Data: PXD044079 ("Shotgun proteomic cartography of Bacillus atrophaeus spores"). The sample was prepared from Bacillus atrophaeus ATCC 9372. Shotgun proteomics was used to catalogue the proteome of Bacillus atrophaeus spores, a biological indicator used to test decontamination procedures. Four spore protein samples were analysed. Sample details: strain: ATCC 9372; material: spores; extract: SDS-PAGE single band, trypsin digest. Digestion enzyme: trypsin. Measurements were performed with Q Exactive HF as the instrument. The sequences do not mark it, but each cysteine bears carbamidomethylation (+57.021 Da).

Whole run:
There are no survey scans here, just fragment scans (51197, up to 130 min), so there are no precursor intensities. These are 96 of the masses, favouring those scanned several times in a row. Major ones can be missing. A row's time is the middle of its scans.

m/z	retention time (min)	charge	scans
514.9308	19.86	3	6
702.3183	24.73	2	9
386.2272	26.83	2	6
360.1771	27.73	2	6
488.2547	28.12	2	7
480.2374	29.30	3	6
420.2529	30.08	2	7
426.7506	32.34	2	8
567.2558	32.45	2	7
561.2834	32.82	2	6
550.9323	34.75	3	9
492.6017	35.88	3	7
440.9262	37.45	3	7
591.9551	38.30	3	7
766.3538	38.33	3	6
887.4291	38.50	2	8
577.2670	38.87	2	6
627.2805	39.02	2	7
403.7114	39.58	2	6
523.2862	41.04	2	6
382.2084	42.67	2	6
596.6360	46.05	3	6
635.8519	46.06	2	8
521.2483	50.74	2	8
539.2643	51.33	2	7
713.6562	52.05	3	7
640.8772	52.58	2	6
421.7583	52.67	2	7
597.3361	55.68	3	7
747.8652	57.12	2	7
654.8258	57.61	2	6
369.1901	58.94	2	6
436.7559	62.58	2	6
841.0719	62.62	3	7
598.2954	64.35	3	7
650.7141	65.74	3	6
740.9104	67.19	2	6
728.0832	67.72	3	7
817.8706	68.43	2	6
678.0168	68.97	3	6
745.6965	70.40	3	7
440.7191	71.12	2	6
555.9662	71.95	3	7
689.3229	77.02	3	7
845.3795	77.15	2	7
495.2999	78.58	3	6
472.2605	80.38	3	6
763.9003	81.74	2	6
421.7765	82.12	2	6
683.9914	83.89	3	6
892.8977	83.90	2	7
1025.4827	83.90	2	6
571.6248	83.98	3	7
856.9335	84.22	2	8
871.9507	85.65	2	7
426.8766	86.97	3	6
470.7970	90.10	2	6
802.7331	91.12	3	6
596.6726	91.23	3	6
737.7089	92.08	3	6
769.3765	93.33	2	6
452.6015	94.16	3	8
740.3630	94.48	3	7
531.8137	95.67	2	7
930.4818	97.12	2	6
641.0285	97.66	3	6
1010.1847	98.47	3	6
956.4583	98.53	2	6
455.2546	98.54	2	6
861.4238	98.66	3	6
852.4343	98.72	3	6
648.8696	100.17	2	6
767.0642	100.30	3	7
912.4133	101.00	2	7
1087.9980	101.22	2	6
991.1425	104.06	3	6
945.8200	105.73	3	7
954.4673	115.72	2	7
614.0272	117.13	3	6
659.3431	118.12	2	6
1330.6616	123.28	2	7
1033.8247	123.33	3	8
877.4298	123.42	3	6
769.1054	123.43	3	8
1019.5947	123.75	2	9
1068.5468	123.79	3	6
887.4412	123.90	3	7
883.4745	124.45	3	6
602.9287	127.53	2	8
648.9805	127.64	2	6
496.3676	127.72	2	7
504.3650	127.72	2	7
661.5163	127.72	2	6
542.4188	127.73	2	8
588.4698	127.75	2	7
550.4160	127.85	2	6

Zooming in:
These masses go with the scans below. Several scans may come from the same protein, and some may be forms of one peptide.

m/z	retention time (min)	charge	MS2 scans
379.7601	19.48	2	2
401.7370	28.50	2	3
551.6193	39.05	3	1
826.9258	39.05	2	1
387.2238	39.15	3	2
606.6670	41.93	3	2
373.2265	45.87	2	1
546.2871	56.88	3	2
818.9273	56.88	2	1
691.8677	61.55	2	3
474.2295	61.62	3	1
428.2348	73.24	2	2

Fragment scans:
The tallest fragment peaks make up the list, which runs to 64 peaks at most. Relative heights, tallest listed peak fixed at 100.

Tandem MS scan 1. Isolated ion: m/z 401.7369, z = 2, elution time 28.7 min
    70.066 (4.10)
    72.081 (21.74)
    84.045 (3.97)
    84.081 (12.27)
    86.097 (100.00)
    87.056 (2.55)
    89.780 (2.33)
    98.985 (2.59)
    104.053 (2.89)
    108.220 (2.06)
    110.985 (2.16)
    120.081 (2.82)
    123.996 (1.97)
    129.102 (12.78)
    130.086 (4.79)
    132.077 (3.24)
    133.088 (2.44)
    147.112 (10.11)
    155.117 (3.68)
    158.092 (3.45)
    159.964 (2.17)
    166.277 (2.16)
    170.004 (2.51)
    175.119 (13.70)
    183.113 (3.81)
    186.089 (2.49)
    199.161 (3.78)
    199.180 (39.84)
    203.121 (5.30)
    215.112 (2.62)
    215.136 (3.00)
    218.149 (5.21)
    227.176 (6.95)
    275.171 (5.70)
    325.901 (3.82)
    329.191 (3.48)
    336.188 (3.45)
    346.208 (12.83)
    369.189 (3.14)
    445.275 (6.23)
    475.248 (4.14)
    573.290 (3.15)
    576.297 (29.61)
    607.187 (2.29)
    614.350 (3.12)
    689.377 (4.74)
Match: LLTEAGAK
Assignment confidence: near certain
Source protein: Pyruvate carboxylase (BATR1942_05205, A0ABM5LVT0)
What each peak is:
imm(E-H2O) 84.05
imm(K-NH3) 84.08
imm(L/I) 86.10
y1-H2O 129.10
y1-NH3 130.09
y1 147.11
a2 199.18
internal LT 215.14
y2 218.15
b2 227.18
y3 275.17
y7-H2O++ 336.19
y4 346.21
y5 475.25
y6 576.30
y7 689.38

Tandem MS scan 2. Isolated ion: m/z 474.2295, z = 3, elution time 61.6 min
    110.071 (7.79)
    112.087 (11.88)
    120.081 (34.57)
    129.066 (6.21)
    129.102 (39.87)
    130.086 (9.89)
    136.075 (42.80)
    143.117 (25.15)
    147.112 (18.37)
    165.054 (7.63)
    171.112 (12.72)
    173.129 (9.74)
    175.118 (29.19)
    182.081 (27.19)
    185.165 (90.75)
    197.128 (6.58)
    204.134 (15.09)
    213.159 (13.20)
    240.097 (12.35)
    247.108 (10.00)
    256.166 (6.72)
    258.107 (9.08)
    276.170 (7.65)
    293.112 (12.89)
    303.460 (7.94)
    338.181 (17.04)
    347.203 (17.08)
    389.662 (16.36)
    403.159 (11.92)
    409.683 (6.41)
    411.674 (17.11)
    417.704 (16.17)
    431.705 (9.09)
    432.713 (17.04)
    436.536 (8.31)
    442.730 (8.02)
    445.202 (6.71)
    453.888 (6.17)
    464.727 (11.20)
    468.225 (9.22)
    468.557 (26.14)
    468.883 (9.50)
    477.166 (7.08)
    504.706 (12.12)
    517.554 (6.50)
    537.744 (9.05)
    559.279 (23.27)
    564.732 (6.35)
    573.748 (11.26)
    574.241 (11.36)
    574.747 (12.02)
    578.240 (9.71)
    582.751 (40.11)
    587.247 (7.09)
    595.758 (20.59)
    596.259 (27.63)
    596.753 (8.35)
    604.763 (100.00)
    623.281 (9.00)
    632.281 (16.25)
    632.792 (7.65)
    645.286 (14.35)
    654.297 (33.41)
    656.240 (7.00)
Match: LVSIGEPQPDATR and a calcium ion in place of two protons (+37.947 Da), position not fixed by the fragments
Assignment confidence: very likely
Source protein: Pyruvate carboxylase (BATR1942_05205, A0ABM5LVT0)
What each peak is:
imm(R-NH3) 112.09
y1 175.12
a2 185.17
b2 213.16
y3 347.20
y12+++ 436.54
y4-NH3 445.20
parent-H2O+++ 468.23
parent-NH3+++ 468.56
y9++ 504.71
y5 559.28
y11-H2O++ 595.76
y11-H2O++ 13C 596.26
y11++ 604.76
y12-H2O++ 645.29
y12++ 654.30

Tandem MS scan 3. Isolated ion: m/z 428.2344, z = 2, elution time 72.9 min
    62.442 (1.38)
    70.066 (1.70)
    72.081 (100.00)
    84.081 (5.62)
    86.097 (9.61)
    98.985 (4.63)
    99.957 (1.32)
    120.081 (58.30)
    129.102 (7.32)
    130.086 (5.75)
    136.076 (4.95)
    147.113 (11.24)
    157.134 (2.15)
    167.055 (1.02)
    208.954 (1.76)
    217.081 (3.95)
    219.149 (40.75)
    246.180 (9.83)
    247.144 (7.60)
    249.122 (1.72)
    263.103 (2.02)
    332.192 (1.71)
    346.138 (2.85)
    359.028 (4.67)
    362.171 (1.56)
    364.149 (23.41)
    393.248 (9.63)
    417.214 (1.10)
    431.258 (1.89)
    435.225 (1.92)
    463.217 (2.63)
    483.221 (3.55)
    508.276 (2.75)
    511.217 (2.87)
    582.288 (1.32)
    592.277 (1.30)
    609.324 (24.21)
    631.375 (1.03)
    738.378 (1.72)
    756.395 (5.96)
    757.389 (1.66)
Match: VFTDFVK
Assignment confidence: near certain
Source protein: Pyruvate carboxylase (BATR1942_05205, A0ABM5LVT0)
What each peak is:
imm(V) 72.08
imm(K-NH3) 84.08
imm(F) 120.08
y1-H2O 129.10
y1-NH3 130.09
y1 147.11
internal TD 217.08
a2 219.15
y2 246.18
b2 247.14
internal FT 249.12
internal DF 263.10
internal FTD-H2O 346.14
internal DFV 362.17
internal FTD 364.15
y3 393.25
a4 435.23
b4 463.22
y4 508.28
internal FTDF 511.22
b5-H2O 592.28
y5 609.32
y6-H2O 738.38
y6 756.40

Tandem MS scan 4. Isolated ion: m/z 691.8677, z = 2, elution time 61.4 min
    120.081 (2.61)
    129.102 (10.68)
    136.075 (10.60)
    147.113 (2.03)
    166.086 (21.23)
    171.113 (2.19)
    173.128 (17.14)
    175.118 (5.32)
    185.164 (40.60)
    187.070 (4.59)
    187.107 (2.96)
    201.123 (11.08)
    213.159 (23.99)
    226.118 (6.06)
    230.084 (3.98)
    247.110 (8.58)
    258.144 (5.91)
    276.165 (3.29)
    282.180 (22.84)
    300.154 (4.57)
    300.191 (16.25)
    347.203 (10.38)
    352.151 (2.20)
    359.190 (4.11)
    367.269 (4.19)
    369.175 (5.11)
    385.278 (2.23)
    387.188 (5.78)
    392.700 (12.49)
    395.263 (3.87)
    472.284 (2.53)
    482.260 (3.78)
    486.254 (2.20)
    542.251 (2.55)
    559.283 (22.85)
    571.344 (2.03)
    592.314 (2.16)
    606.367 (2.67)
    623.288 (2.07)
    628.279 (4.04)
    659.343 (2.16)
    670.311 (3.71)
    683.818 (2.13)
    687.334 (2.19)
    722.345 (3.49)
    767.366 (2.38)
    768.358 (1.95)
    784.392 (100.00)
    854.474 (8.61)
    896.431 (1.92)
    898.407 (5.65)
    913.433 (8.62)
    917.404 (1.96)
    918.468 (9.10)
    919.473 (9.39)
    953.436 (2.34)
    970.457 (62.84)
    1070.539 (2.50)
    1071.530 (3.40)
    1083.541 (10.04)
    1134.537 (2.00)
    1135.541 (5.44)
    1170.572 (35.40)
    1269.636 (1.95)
Relative to scan 2, this peptide measures about 37.95 Da lighter. Recurring here: scan 2's b2, y1, y3 and y5.
Match: LVSIGEPQPDATR
Assignment confidence: near certain
Source protein: Pyruvate carboxylase (BATR1942_05205, A0ABM5LVT0)
What each peak is:
internal IG 171.11
internal SI-CO 173.13
y1 175.12
a2 185.16
internal GE 187.07
internal VS 187.11
internal SI 201.12
b2 213.16
internal PQ 226.12
internal SIG 258.14
y2 276.17
b3-H2O 282.18
internal IGE 300.15
b3 300.19
y3 347.20
internal SIGE 387.19
y7++ 392.70
b4-H2O 395.26
y5-NH3 542.25
y5 559.28
y6-NH3 670.31
y6 687.33
y7-NH3 767.37
y7 784.39
y8 913.43
y9-NH3 953.44
y9 970.46
y10 1083.54
y11 1170.57
y12 1269.64

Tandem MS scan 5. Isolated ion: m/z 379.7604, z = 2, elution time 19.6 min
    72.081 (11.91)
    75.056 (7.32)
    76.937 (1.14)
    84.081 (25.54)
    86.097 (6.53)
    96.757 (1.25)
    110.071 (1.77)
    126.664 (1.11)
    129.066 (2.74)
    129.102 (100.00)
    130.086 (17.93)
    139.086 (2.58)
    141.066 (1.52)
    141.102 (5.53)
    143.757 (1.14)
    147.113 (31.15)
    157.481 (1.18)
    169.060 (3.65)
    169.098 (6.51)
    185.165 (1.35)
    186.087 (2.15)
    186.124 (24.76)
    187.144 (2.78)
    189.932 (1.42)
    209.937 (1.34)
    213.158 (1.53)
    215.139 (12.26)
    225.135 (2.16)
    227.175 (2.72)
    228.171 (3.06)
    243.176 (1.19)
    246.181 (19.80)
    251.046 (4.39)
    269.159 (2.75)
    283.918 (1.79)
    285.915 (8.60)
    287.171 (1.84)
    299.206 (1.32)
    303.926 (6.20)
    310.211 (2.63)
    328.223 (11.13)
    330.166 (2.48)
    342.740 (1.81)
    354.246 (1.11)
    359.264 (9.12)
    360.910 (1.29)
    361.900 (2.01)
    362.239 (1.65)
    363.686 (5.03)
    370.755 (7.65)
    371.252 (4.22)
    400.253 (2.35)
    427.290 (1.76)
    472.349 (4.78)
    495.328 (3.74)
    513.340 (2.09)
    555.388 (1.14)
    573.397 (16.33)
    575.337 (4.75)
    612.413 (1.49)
Match: GKTLIVK
Assignment confidence: near certain
Source protein: Pyruvate carboxylase (BATR1942_05205, A0ABM5LVT0)
What each peak is:
imm(V) 72.08
imm(K-NH3) 84.08
imm(L/I) 86.10
y1-H2O 129.10
y1-NH3 130.09
y1 147.11
b2-NH3 169.10
internal IV-CO 185.17
b2 186.12
internal TL-CO 187.14
internal IV 213.16
internal TL 215.14
internal LI 227.18
y2-H2O 228.17
y2 246.18
b3-H2O 269.16
b3 287.17
internal TLI-H2O 310.21
internal TLI 328.22
y6-NH3++ 342.74
y3 359.26
parent-H2O++ 370.76
b4 400.25
internal TLIV 427.29
y4 472.35
b5-H2O 495.33
b5 513.34
y5-H2O 555.39
y5 573.40
b6 612.41

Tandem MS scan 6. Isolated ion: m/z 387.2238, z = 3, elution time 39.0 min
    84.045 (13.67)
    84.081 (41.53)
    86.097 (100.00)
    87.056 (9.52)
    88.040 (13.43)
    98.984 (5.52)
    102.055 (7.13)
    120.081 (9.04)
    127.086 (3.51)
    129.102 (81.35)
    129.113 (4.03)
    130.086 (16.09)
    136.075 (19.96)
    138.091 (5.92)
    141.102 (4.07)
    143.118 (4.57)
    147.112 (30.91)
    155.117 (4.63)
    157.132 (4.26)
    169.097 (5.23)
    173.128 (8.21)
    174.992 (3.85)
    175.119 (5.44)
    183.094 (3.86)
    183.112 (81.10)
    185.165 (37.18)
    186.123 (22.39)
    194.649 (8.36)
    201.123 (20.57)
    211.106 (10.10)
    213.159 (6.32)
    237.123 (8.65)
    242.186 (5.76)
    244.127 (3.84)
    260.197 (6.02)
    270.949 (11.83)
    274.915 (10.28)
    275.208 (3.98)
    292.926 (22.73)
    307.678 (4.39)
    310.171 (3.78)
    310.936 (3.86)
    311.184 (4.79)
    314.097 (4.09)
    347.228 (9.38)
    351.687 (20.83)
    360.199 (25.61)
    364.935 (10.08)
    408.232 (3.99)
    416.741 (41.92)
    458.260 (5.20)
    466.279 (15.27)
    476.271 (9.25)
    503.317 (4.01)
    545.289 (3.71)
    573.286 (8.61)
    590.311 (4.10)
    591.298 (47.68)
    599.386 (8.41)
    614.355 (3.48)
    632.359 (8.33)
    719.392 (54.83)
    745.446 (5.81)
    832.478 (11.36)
Match: EVVIKDESIK
Assignment confidence: near certain
Source protein: Pyruvate carboxylase (BATR1942_05205, A0ABM5LVT0)
What each peak is:
imm(E-H2O) 84.05
imm(K-NH3) 84.08
imm(L/I) 86.10
imm(D) 88.04
a1 102.06
y1-H2O 129.10
y1-NH3 130.09
y1 147.11
internal VI-CO 185.17
a2 201.12
b2-H2O 211.11
internal VI 213.16
y2-H2O 242.19
internal KD 244.13
y2 260.20
y8+++ 311.18
y3 347.23
y6-NH3++ 351.69
y6++ 360.20
y7-NH3++ 408.23
y7++ 416.74
y4-H2O 458.26
y8++ 466.28
y4 476.27
y5-H2O 573.29
y5 591.30
y6 719.39
y7 832.48

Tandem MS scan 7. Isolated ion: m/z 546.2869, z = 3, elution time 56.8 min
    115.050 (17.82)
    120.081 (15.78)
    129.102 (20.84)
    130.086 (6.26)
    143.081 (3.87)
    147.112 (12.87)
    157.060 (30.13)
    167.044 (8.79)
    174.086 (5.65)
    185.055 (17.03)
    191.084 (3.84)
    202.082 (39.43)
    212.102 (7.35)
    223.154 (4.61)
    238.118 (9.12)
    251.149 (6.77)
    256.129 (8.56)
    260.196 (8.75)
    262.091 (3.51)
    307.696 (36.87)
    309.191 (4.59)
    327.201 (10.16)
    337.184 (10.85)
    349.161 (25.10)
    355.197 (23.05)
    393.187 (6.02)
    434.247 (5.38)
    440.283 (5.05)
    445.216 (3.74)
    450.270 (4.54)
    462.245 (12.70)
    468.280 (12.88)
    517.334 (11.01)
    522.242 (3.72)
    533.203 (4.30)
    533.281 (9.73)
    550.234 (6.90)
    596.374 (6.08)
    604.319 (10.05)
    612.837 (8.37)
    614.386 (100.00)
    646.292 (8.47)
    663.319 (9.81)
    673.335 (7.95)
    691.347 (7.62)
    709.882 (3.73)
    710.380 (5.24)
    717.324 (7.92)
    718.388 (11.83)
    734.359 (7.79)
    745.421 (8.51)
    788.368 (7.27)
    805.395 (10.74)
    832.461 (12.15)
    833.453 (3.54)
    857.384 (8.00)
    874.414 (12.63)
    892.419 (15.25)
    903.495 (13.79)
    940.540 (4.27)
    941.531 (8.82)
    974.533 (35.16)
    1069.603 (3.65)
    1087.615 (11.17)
Match: SNPNHIAASMPGTVIK
Assignment confidence: near certain
Source protein: Pyruvate carboxylase (BATR1942_05205, A0ABM5LVT0)
What each peak is:
y1-H2O 129.10
y1-NH3 130.09
internal AA 143.08
y1 147.11
a2 174.09
b2-NH3 185.06
b2 202.08
internal NP 212.10
internal HI-CO 223.15
internal PGT-H2O 238.12
internal HI 251.15
internal PGT 256.13
y2 260.20
y6++ 307.70
internal PNH 349.16
internal PGTV 355.20
internal PNHI 462.25
internal PGTVI 468.28
y5 517.33
a5 522.24
b5-NH3 533.20
internal PNHIA 533.28
b5 550.23
y6-H2O 596.37
internal PNHIAA 604.32
y12++ 612.84
y6 614.39
b6-NH3 646.29
b6 663.32
y14-NH3++ 709.88
y14-NH3++ 13C 710.38
b7-NH3 717.32
y14++ 718.39
b7 734.36
y7 745.42
b8-NH3 788.37
b8 805.40
y8 832.46
b9-H2O 874.41
b9 892.42
y9 903.50
y10 974.53
y11-H2O 1069.60
y11 1087.62

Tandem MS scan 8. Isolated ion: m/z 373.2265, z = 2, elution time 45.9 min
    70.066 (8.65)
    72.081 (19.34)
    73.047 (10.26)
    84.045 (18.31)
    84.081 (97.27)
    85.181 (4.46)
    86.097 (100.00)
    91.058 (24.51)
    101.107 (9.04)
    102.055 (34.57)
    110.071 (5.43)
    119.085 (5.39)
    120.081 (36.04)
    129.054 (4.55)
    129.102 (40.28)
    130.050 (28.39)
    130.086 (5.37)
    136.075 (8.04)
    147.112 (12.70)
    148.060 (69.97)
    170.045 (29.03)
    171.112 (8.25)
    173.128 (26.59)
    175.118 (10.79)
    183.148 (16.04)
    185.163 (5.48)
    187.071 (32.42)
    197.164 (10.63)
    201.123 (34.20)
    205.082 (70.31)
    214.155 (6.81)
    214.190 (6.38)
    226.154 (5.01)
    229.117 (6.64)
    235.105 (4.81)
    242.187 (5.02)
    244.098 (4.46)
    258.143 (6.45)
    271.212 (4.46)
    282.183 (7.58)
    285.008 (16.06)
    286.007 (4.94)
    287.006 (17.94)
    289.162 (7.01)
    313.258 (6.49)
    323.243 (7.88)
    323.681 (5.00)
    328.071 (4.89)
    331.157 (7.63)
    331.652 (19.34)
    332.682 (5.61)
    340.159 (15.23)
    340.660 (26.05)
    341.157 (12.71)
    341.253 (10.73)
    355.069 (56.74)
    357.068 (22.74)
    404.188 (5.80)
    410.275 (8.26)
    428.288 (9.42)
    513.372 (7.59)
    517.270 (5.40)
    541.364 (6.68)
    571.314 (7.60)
Match: KLVSIGE
Assignment confidence: likely
Also possible: KIVSLGE, long shot
Leucine and isoleucine cannot be told apart here.
Source protein: Pyruvate carboxylase (BATR1942_05205, A0ABM5LVT0)
What each peak is under the best match:
imm(V) 72.08
imm(E-H2O) 84.05
imm(K-NH3) 84.08
imm(L/I) 86.10
a1 101.11
imm(E) 102.06
y1-H2O 130.05
y1 148.06
y2-H2O 187.07
y2 205.08
a2 214.19
b2 242.19
internal SIG 258.14
a3 313.26
b3-H2O 323.24
b3 341.25
b4-H2O 410.28
b4 428.29
a5 513.37
b5 541.36

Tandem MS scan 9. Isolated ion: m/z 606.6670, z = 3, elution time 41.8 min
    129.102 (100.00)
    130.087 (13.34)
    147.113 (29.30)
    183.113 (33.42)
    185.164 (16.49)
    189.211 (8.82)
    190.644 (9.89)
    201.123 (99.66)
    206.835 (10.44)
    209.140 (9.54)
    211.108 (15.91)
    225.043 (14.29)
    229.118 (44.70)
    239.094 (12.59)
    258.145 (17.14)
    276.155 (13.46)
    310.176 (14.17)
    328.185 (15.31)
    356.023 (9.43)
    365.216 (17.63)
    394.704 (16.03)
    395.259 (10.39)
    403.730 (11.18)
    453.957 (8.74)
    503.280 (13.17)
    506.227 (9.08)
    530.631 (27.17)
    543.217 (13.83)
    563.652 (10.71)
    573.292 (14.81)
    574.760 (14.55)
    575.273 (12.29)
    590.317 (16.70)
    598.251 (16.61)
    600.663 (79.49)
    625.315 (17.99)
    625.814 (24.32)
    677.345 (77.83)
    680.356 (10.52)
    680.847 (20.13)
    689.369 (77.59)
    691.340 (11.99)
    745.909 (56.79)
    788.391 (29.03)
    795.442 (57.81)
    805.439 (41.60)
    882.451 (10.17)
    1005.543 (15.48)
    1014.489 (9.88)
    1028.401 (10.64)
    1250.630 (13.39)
Compared with scan 6, this peptide measures about 658.33 Da heavier. Recurring here: scan 6's y1. Shifted by that mass, divided by the ion's charge: that scan's y3 to 1005.54 (y9 here), y6++ to 689.37 (y12++ here), y7++ to 745.91 (y13++ here), y8++ to 795.44 (y14++ here), y8+++ to 530.63 (y14+++ here).
Match: EVVIKDESIKSSVQEK
Assignment confidence: near certain
Source protein: Pyruvate carboxylase (BATR1942_05205, A0ABM5LVT0)
What each peak is:
y1-H2O 129.10
y1-NH3 130.09
y1 147.11
a2 201.12
b2-H2O 211.11
b2 229.12
y2-H2O 258.15
y2 276.16
b3-H2O 310.18
b3 328.19
y7-NH3++ 394.70
y4 503.28
y14+++ 530.63
y15+++ 563.65
y5-NH3 573.29
y5 590.32
parent-H2O+++ 600.66
y11++ 625.32
y11++ 13C 625.81
y6 677.35
y12-H2O++ 680.36
y12-NH3++ 680.85
y12++ 689.37
y13++ 745.91
y14++ 795.44
y7 805.44
b8-H2O 882.45
y9 1005.54

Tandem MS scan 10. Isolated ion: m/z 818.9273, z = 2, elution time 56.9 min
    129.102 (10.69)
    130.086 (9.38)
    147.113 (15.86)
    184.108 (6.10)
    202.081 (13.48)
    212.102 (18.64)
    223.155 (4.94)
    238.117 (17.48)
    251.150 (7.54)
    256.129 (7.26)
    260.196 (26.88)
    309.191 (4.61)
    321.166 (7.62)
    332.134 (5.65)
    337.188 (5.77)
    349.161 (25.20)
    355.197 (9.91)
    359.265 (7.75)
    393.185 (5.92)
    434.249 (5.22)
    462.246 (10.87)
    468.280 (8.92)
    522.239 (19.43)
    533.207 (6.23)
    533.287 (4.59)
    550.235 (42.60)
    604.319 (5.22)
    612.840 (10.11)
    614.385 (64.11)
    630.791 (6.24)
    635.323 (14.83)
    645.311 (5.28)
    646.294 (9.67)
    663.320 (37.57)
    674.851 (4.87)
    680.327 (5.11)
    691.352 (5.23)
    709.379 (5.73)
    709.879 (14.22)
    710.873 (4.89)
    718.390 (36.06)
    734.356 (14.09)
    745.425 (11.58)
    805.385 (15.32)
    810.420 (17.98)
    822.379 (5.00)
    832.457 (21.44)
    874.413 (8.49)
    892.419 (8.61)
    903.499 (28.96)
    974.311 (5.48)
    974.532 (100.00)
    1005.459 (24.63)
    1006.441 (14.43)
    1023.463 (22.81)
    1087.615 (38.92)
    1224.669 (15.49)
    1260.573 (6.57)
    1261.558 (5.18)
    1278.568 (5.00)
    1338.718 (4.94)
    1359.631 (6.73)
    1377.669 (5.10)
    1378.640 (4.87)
The same neutral mass as scan 7, at another charge and at about the same time. Recurring here: that scan's y6, y7, y8, y9, y10, y11, y12++ and y14++.
Match: SNPNHIAASMPGTVIK
Assignment confidence: near certain
Source protein: Pyruvate carboxylase (BATR1942_05205, A0ABM5LVT0)
What each peak is:
y1-H2O 129.10
y1-NH3 130.09
y1 147.11
internal NP-CO 184.11
b2 202.08
internal NP 212.10
internal HI-CO 223.16
internal PGT-H2O 238.12
internal HI 251.15
internal PGT 256.13
y2 260.20
internal PNH 349.16
internal PGTV 355.20
y3 359.27
internal PNHI 462.25
internal PGTVI 468.28
a5 522.24
b5-NH3 533.21
b5 550.24
internal PNHIAA 604.32
y12++ 612.84
y6 614.39
b13-H2O++ 630.79
a6 635.32
b6-H2O 645.31
b6-NH3 646.29
b6 663.32
b14-H2O++ 680.33
y14-H2O++ 709.38
y14-NH3++ 709.88
y14++ 718.39
b7 734.36
y7 745.43
b8 805.39
parent-NH3++ 810.42
y8 832.46
b9-H2O 874.41
b9 892.42
y9 903.50
y10 974.53
b10-H2O 1005.46
b10-NH3 1006.44
b10 1023.46
y11 1087.62
y12 1224.67
b13-H2O 1260.57
b13-NH3 1261.56
y13 1338.72
b14-H2O 1359.63

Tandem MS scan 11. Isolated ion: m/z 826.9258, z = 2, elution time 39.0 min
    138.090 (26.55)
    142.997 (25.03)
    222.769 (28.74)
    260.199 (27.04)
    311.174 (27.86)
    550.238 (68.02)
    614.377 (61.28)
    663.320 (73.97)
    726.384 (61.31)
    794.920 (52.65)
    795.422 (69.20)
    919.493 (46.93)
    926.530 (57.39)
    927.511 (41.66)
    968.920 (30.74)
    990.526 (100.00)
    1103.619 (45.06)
Compared with scan 10, the neutral mass is about 16.00 Da heavier. Recurring here: scan 10's b5, b6, y2 and y6. Shifted by that mass, divided by the ion's charge: that scan's y9 to 919.49, y10 to 990.53, y11 to 1103.62, y14++ to 726.38.
Match: SNPNHIAASM[+15.9949]PGTVIK
Assignment confidence: very likely
Source protein: Pyruvate carboxylase (BATR1942_05205, A0ABM5LVT0)
What each peak is:
y2 260.20
b5 550.24
y6 614.38
b6 663.32
y14++ 726.38
parent-CH4SO++ 794.92
parent-CH4SO++ 13C 795.42
y9 919.49
y10-CH4SO 926.53
y10 990.53
y11 1103.62

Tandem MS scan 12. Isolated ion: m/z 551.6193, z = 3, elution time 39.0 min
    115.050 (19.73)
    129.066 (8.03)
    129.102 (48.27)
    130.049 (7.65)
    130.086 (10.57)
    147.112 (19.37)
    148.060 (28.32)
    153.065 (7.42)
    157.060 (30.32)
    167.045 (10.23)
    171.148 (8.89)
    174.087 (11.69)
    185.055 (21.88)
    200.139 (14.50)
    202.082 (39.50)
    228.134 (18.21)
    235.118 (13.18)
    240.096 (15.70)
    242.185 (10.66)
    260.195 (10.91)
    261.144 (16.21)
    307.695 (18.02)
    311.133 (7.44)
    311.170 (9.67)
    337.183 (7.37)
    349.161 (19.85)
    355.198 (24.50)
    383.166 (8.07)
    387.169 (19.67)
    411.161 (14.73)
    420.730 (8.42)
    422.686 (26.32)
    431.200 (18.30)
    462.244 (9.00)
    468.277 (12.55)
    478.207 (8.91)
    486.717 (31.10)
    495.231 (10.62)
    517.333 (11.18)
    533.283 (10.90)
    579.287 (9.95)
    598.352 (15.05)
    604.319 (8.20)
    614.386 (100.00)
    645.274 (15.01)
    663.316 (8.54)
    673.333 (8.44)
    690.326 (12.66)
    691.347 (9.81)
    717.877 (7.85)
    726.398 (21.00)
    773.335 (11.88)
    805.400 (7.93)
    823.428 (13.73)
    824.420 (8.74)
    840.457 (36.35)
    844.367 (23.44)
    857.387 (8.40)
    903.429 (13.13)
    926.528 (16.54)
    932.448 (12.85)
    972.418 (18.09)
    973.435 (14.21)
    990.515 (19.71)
Same neutral mass as scan 11, at another charge and at about the same time. Shared peaks include scan 11's b6, y2, y6, y10 and y14++.
Match: SNPNHIAASM[+15.9949]PGTVIK
Assignment confidence: very likely
Source protein: Pyruvate carboxylase (BATR1942_05205, A0ABM5LVT0)
What each peak is:
y1-H2O 129.10
y1-NH3 130.09
y1 147.11
a2 174.09
b2-NH3 185.06
b2 202.08
y2-H2O 242.19
y2 260.20
y6++ 307.70
internal PNH 349.16
internal PGTV 355.20
internal PNHI 462.24
internal PGTVI 468.28
y5 517.33
internal PNHIA 533.28
internal PNHIAA 604.32
y6 614.39
b6 663.32
y14-NH3++ 717.88
y14++ 726.40
b8 805.40
y10-CH4SO 926.53
y10 990.52

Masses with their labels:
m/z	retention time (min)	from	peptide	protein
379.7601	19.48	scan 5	GKTLIVK	Pyruvate carboxylase (A0ABM5LVT0)
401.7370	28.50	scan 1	LLTEAGAK	Pyruvate carboxylase (A0ABM5LVT0)
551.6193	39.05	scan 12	SNPNHIAASM[+15.9949]PGTVIK	Pyruvate carboxylase (A0ABM5LVT0)
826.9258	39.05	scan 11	SNPNHIAASM[+15.9949]PGTVIK	Pyruvate carboxylase (A0ABM5LVT0)
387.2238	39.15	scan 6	EVVIKDESIK	Pyruvate carboxylase (A0ABM5LVT0)
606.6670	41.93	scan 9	EVVIKDESIKSSVQEK	Pyruvate carboxylase (A0ABM5LVT0)
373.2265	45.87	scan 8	KLVSIGE (I or L uncertain)	Pyruvate carboxylase (A0ABM5LVT0)
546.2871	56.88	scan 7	SNPNHIAASMPGTVIK	Pyruvate carboxylase (A0ABM5LVT0)
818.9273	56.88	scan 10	SNPNHIAASMPGTVIK	Pyruvate carboxylase (A0ABM5LVT0)
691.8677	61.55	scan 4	LVSIGEPQPDATR	Pyruvate carboxylase (A0ABM5LVT0)
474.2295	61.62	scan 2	LVSIGEPQPDATR, carrying a calcium ion in place of two protons (+37.947 Da) at an undetermined site	Pyruvate carboxylase (A0ABM5LVT0)
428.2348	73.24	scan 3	VFTDFVK	Pyruvate carboxylase (A0ABM5LVT0)

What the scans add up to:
- Scans 1, 2, 3, 4, 5, 6, 7, 8, 9, 10, 11 and 12: 8 peptides of Pyruvate carboxylase (BATR1942_05205, A0ABM5LVT0). These scans cover residues 985-991, 1024-1043, 1055-1070 and 1076-1099 of its 1149 residues.